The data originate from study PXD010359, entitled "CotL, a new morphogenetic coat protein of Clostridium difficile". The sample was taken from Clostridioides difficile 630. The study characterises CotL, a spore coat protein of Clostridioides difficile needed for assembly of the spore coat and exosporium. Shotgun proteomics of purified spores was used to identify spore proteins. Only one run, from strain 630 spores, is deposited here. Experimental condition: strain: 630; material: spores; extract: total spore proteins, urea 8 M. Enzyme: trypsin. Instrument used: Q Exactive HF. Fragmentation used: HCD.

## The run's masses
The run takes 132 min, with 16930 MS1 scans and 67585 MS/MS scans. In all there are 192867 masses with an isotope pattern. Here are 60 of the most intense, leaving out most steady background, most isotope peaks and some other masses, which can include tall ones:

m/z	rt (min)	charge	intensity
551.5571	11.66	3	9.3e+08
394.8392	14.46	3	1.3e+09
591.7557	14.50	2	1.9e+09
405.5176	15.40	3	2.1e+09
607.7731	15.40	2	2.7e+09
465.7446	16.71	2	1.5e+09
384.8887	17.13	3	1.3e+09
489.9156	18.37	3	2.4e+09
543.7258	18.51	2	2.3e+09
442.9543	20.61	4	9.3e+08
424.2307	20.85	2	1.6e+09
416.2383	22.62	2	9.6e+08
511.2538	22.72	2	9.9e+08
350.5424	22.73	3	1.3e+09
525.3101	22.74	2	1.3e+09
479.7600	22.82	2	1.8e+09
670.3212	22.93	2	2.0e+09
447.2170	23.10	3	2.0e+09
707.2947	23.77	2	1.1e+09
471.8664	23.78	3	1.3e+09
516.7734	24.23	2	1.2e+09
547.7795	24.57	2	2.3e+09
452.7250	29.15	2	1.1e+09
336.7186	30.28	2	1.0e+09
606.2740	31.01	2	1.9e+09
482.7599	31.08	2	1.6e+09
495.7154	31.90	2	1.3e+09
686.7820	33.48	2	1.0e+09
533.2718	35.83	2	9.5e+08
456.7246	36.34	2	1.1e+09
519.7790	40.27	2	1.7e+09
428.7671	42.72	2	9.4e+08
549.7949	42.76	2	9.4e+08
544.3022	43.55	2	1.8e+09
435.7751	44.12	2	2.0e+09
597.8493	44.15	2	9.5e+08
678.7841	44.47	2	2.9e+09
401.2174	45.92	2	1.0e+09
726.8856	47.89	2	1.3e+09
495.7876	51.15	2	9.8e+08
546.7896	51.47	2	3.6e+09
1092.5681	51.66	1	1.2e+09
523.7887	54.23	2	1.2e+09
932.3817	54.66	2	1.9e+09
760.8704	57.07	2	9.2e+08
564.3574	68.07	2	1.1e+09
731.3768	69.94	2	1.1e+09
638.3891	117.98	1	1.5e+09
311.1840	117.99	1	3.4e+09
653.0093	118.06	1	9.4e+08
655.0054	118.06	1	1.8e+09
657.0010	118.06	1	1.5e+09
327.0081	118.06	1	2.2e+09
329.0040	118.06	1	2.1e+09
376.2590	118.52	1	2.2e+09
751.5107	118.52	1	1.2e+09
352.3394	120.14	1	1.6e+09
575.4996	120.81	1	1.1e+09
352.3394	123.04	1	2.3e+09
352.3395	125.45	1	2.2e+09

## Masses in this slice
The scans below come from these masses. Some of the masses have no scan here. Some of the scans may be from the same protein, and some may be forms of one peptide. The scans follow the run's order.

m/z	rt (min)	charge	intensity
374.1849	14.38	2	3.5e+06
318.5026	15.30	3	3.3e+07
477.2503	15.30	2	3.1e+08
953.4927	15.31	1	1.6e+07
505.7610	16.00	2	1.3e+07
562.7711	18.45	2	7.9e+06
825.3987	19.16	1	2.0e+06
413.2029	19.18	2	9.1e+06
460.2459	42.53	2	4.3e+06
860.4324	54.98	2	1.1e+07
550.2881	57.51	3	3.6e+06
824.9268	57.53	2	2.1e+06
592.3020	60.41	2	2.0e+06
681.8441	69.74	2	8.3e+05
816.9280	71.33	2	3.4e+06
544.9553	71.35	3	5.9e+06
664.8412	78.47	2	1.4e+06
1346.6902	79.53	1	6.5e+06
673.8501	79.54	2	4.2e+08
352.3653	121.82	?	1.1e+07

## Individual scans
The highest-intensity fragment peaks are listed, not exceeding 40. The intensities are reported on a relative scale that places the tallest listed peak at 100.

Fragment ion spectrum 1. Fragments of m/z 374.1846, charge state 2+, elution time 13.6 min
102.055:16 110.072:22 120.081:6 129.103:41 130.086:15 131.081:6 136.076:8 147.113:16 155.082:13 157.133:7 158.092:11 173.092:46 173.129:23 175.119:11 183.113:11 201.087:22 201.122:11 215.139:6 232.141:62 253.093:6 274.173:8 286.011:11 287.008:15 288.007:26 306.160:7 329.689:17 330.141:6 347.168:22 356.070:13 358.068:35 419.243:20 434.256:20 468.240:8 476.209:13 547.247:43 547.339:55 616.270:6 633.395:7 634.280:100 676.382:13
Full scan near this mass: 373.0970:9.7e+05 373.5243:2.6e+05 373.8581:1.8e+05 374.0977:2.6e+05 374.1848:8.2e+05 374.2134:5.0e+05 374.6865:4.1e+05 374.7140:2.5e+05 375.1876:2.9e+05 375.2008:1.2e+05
Rank 1: ISAEN(deam)GR
How sure: 99%
Lower-ranked matches: -
Peak assignments: y6 (634.28); y2 (232.14); y5 (547.25); a2 (173.13); y3 (347.17); immonium E (102.06); y4 (476.21); y1 (175.12); b2-H2O (183.11); y1-NH3 (158.09); b2 (201.12); y3-NH3 (330.14); y6-H2O (616.27)

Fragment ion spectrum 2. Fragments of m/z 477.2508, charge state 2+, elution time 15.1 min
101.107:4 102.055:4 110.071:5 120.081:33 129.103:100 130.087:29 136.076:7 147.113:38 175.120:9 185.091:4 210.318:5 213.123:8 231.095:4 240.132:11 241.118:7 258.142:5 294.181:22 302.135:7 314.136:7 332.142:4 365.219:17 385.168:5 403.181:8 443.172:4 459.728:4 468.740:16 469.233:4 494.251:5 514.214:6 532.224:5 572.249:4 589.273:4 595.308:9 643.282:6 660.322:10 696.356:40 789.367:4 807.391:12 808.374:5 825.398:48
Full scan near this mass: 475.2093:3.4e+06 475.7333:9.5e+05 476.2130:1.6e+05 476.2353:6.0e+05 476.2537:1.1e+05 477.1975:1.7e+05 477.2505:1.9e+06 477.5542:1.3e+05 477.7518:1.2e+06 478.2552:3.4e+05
Rank 1: KETTEAFK
How sure: 99%
Lower-ranked matches: -
Peak assignments: y1-H2O (129.10); y7 (825.40); y6 (696.36); y1 (147.11); immonium F (120.08); y1-NH3 (130.09); y2 (294.18); y3 (365.22); precursor-NH3++ (468.74); b7 (807.39); b2-H2O (240.13); b6 (660.32); y5 (595.31); TTEA internal (403.18); TEA internal (302.14); b2-NH3 (241.12); y7-NH3 (808.37); b2 (258.14); ET internal (231.10); immonium E (102.06); a1 (101.11)

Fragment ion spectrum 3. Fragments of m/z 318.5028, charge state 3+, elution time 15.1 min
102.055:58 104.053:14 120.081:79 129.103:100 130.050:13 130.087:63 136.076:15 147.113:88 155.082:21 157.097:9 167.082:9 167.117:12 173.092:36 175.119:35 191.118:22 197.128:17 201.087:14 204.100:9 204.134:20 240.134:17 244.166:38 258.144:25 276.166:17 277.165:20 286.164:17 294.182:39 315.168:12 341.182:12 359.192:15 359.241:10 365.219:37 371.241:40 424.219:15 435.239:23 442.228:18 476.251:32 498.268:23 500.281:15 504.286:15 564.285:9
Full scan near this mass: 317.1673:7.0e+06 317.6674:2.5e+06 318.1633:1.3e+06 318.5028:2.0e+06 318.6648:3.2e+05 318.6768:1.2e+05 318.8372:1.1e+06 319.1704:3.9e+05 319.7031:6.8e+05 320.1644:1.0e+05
Same neutral mass as scan 2, in a different charge state and at about the same time. Shared peaks include that scan's b2, y1, y2 and y3.
Rank 1: KETTEAFK
How sure: 99%
Lower-ranked matches: -
Peak assignments: y1-H2O (129.10); y1 (147.11); immonium F (120.08); y1-NH3 (130.09); immonium E (102.06); y2 (294.18); y3 (365.22); y4-H2O (476.25); b2 (258.14); b4-H2O (442.23); b2-H2O (240.13); b3 (359.19); b3-H2O (341.18)

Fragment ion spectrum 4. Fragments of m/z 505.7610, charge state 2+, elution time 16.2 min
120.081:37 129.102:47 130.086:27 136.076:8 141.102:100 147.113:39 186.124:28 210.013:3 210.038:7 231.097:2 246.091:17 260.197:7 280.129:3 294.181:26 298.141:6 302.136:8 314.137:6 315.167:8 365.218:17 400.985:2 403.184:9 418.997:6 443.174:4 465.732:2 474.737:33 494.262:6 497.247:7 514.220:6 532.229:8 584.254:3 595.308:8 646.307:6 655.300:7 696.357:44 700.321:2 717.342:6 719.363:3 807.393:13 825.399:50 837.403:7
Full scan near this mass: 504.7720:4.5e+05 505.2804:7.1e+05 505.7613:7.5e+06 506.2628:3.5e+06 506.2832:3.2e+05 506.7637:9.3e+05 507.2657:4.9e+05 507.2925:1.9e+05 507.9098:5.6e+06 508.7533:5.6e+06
Relative to scan 2, this peptide measures about 57.02 Da heavier. Shared peaks include scan 2's y1, y2, y3, y5, y6 and y7. Shifted by that mass: that scan's b2 to 315.17, b6 to 717.34.
Rank 1: (cam)-KETTEAFK
How sure: 60%
Lower-ranked matches: K(cam)ETTEAFK (confidence 30%)
Peak assignments under the best match: y7 (825.40); y1-H2O (129.10); y6 (696.36); y1 (147.11); immonium F (120.08); b1 (186.12); y1-NH3 (130.09); y2 (294.18); y3 (365.22); y7-H2O (807.39); TTEA internal (403.18); y5 (595.31); b2 (315.17); TEA internal (302.14); precursor-NH3++ (497.25); b6 (717.34); b5 (646.31); y4 (494.26); b2-NH3 (298.14); ET internal (231.10); b6-NH3 (700.32)

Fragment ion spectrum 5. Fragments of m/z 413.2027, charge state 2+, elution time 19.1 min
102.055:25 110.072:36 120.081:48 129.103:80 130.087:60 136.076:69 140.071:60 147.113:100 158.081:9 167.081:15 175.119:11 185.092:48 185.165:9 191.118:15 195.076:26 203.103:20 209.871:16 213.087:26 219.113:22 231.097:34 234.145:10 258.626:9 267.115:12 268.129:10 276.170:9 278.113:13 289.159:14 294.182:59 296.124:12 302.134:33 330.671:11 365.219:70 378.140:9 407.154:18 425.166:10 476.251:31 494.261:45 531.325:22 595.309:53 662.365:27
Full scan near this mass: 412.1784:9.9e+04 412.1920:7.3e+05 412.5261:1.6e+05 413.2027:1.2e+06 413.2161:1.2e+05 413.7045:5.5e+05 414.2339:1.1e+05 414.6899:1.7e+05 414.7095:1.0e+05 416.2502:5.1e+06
Against scan 3, this peptide measures about 128.10 Da lighter. Shared peaks include that scan's y1, y2 and y3. Shifted by that mass: that scan's b3 to 231.10 (b2 here).
Rank 1: ETTEAFK
How sure: 99%
Lower-ranked matches: -
Peak assignments: y1 (147.11); y1-H2O (129.10); y3 (365.22); y1-NH3 (130.09); y2 (294.18); y5 (595.31); immonium F (120.08); y4 (494.26); b2 (231.10); TEA internal (302.13); y4-H2O (476.25); b2-H2O (213.09); a1 (102.06); AF internal (219.11); a2 (203.10); AF-CO internal (191.12); y2-H2O (276.17)

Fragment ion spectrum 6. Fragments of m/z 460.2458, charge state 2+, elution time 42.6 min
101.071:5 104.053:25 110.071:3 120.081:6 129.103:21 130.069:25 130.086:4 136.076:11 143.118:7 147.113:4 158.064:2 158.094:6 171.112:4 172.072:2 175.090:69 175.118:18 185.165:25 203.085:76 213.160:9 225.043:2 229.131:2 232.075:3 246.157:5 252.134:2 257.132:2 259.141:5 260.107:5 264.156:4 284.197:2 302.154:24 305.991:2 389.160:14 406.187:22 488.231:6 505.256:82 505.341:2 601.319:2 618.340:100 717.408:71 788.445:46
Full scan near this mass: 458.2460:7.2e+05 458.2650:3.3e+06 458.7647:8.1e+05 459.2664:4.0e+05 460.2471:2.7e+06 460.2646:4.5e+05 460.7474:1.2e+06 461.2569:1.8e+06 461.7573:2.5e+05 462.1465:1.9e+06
Rank 1: MAVIVC(cam)AR
How sure: 99%
Lower-ranked matches: -
Peak assignments: y5 (618.34); y4 (505.26); b2 (203.09); y6 (717.41); a2 (175.09); y7 (788.45); immonium M (104.05); VI-CO internal (185.17); b3 (302.15); y3 (406.19); y1 (175.12); y3-NH3 (389.16); VI internal (213.16); AV-CO internal (143.12); y4-NH3 (488.23); y1-NH3 (158.09); y2 (246.16); VC(cam) internal (260.11); AV internal (171.11); C(cam)A internal (232.08); y2-NH3 (229.13); AVI internal (284.20); y5-NH3 (601.32)

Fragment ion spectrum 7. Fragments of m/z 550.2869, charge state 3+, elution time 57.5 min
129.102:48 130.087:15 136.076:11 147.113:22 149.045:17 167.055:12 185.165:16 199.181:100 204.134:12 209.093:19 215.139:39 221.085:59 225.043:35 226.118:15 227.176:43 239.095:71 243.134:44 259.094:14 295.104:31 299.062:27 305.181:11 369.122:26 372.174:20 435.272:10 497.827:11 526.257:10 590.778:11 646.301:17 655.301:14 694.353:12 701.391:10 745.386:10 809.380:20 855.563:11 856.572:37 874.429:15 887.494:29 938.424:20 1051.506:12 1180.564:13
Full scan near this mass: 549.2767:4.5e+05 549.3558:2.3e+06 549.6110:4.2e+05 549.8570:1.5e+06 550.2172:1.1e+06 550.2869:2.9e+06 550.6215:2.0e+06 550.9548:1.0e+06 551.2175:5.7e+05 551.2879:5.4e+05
Rank 1: LLIEELEDNM(ox)KTGK
How sure: 99%
Lower-ranked matches: -
Peak assignments: a2 (199.18); y1-H2O (129.10); b2 (227.18); y1 (147.11); y7 (809.38); IEE internal (372.17); y8 (938.42); y11-H2O++ (646.30); y1-NH3 (130.09); y8-CH4SO (874.43); y11++ (655.30); y10 (1180.56); y2 (204.13); y9 (1051.51); y6 (694.35); y10++ (590.78); y3 (305.18); y7-CH4SO (745.39); y9++ (526.26)

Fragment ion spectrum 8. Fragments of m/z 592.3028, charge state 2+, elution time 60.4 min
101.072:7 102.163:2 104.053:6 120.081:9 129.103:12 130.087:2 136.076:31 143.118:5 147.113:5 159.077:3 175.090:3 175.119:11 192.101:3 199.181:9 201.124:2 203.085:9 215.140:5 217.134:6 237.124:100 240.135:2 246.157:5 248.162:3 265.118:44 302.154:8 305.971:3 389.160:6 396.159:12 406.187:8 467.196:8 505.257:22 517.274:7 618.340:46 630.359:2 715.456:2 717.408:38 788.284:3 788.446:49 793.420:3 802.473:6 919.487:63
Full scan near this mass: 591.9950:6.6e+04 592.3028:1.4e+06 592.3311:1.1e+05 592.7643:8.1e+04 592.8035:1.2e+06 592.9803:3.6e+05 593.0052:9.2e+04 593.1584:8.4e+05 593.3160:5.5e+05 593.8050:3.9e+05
Compared with scan 6, the neutral mass is about 264.11 Da heavier. Recurring here: scan 6's y1, y2, y3, y4, y5, y6 and y7. Moved by the same mass: scan 6's b2 to 467.20 (b4 here).
Rank 1: TYMAVIVC(cam)AR
How sure: 99%
Lower-ranked matches: -
Peak assignments: a2 (237.12); y8 (919.49); y7 (788.45); y5 (618.34); b2 (265.12); y6 (717.41); immonium Y (136.08); y4 (505.26); b3 (396.16); y1 (175.12); MA internal (203.09); y3 (406.19); MAV internal (302.15); b4 (467.20); immonium M (104.05); y3-NH3 (389.16); y2 (246.16); MA-CO internal (175.09)

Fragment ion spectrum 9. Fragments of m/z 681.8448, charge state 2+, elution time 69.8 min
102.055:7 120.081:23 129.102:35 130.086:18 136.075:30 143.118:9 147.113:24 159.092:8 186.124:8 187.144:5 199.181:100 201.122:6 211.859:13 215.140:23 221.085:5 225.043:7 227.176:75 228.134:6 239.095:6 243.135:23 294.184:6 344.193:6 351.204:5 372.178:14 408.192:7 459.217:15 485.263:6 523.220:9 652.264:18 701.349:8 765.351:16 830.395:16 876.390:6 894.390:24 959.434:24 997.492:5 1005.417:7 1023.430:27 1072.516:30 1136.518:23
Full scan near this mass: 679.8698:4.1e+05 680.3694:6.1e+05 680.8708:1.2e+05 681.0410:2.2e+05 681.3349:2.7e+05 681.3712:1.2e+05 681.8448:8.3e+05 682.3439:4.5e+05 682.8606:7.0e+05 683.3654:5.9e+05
Against scan 7, the neutral mass is about 286.16 Da lighter. Shared peaks include that scan's b2 and y1. Moved by the same mass: scan 7's y6 to 408.19 (y3 here), y7 to 523.22 (y4 here), y8 to 652.26 (y5 here), y9 to 765.35 (y6 here), y10 to 894.39 (y7 here).
Rank 1: LLIEELEDNM(ox)K
How sure: 99%
Lower-ranked matches: -
Peak assignments: a2 (199.18); b2 (227.18); y1-H2O (129.10); y9-CH4SO (1072.52); y8 (1023.43); y1 (147.11); y7 (894.39); y8-CH4SO (959.43); IE internal (243.14); y9 (1136.52); IE-CO internal (215.14); y5 (652.26); y1-NH3 (130.09); y7-CH4SO (830.40); y6 (765.35); IEE internal (372.18); y4 (523.22); y6-CH4SO (701.35); immonium E (102.06); y8-H2O (1005.42); y3 (408.19); y3-CH4SO (344.19); LIEE internal (485.26)

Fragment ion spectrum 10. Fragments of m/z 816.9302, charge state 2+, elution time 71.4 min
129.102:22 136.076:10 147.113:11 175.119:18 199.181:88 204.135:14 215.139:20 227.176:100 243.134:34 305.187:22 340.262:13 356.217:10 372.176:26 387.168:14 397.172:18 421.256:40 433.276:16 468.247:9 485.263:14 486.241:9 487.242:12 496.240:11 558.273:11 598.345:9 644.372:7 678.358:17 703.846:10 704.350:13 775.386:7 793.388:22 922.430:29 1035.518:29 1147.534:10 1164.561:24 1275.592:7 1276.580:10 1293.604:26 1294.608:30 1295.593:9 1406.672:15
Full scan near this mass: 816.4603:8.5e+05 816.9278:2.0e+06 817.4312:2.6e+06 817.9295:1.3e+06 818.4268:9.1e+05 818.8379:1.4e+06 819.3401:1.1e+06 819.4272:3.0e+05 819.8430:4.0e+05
Against scan 7, this peptide measures about 15.99 Da lighter. Shared peaks include scan 7's b2, y1, y2 and y3. Shifted by that mass: scan 7's y6 to 678.36, y7 to 793.39, y8 to 922.43, y9 to 1035.52, y10 to 1164.56.
Rank 1: LLIEELEDNMKTGK
How sure: 99%
Lower-ranked matches: -
Peak assignments: b2 (227.18); a2 (199.18); IE internal (243.13); y11 M+1 (1294.61); y8 (922.43); y9 (1035.52); y11 (1293.60); IEE internal (372.18); y10 (1164.56); y3 (305.19); y1-H2O (129.10); y7 (793.39); IE-CO internal (215.14); y6 (678.36); y4 (433.28); y12 (1406.67); LIEE internal (485.26); y2 (204.14); b3 (340.26); y12++ M+1 (704.35); y1 (147.11); y11-NH3 (1276.58); LIE internal (356.22); y12++ (703.85); y10-NH3 (1147.53); b5 (598.35); y11-H2O (1275.59); y7-H2O (775.39)

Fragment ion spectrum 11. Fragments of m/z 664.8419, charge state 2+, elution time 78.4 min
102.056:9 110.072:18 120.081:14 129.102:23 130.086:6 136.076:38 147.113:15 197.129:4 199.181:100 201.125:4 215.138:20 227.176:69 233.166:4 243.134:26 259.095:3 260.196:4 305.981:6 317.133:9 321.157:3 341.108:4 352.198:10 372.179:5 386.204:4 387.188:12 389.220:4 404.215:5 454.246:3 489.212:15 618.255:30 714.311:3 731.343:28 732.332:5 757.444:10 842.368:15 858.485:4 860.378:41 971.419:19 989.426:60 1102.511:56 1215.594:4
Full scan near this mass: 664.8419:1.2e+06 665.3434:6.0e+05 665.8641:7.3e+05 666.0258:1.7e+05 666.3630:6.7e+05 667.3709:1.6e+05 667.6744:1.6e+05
Relative to scan 9, the neutral mass is about 34.01 Da lighter. The peaks in common include that scan's b2 and y1. Moved by the same mass: scan 9's y4 to 489.21, y5 to 618.26, y6 to 731.34, y7 to 860.38, y8 to 989.43.
Rank 1: LLIEELED(-h2o)NMK
How sure: 85%
Lower-ranked matches: -
Peak assignments: a2 (199.18); b2 (227.18); y8 (989.43); y9 (1102.51); y7 (860.38); y5 (618.26); y6 (731.34); IE internal (243.13); y1-H2O (129.10); IE-CO internal (215.14); y8-H2O (971.42); y4 (489.21); y1 (147.11); y7-H2O (842.37); immonium E (102.06); y1-NH3 (130.09); IEE internal (372.18); y10 (1215.59); ED(-h2o)N internal (341.11); y6-NH3 (714.31); EE internal (259.10)

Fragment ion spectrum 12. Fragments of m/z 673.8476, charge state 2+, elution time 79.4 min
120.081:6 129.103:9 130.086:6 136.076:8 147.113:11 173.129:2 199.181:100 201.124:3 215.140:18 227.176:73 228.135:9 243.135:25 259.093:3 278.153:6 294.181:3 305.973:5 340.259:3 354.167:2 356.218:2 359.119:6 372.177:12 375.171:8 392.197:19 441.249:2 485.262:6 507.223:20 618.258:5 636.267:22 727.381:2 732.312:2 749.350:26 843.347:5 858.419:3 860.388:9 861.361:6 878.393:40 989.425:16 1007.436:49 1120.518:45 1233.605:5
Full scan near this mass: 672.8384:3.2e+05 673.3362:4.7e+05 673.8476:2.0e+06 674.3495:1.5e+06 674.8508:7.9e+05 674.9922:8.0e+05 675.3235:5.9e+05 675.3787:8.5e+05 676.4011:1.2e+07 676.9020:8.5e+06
Relative to scan 9, the neutral mass is about 15.99 Da lighter. Recurring here: that scan's b2 and y1. Moved by the same mass: that scan's y3 to 392.20, y4 to 507.22, y5 to 636.27, y6 to 749.35, y7 to 878.39.
Rank 1: LLIEELEDNMK
How sure: 99%
Lower-ranked matches: -
Peak assignments: a2 (199.18); b2 (227.18); y8 (1007.44); y9 (1120.52); y7 (878.39); y6 (749.35); IE internal (243.14); y5 (636.27); y4 (507.22); y3 (392.20); IE-CO internal (215.14); y8-H2O (989.43); IEE internal (372.18); y1 (147.11); y7-H2O (860.39); y1-H2O (129.10); y3-NH3 (375.17); EDN internal (359.12); LIEE internal (485.26); y2 (278.15); y7-NH3 (861.36); y1-NH3 (130.09); y10 (1233.61); y5-H2O (618.26); EE internal (259.09); b3 (340.26); LIE internal (356.22); IEE-H2O internal (354.17)

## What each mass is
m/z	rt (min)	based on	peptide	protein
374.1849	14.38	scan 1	ISAEN(deam)GR	hadB
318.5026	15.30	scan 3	KETTEAFK	hadB
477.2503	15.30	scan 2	KETTEAFK	hadB
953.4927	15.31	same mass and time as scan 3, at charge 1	KETTEAFK	hadB
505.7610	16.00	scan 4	(cam)-KETTEAFK (site uncertain)	hadB
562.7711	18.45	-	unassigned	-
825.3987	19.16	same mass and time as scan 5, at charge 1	ETTEAFK	hadB
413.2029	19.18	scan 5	ETTEAFK	hadB
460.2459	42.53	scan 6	MAVIVC(cam)AR	hadB
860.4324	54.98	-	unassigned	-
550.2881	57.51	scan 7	LLIEELEDNM(ox)KTGK	hadB
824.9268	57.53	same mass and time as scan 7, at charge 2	LLIEELEDNM(ox)KTGK	hadB
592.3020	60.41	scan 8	TYMAVIVC(cam)AR	hadB
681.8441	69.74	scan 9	LLIEELEDNM(ox)K	hadB
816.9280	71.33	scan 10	LLIEELEDNMKTGK	hadB
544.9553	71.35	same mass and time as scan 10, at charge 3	LLIEELEDNMKTGK	hadB
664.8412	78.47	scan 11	LLIEELED(-h2o)NMK	hadB
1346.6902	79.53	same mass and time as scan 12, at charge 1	LLIEELEDNMK	hadB
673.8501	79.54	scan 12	LLIEELEDNMK	hadB
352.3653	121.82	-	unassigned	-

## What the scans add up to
- Scans 1, 2, 3, 4, 5, 6, 7, 8, 9, 10, 11 and 12: 7 peptides of (R)-2-hydroxyisocaproyl-CoA dehydratase alpha subunit (hadB, Q5U924). These scans cover residues 186-192, 216-225 and 228-249 of its 408 residues.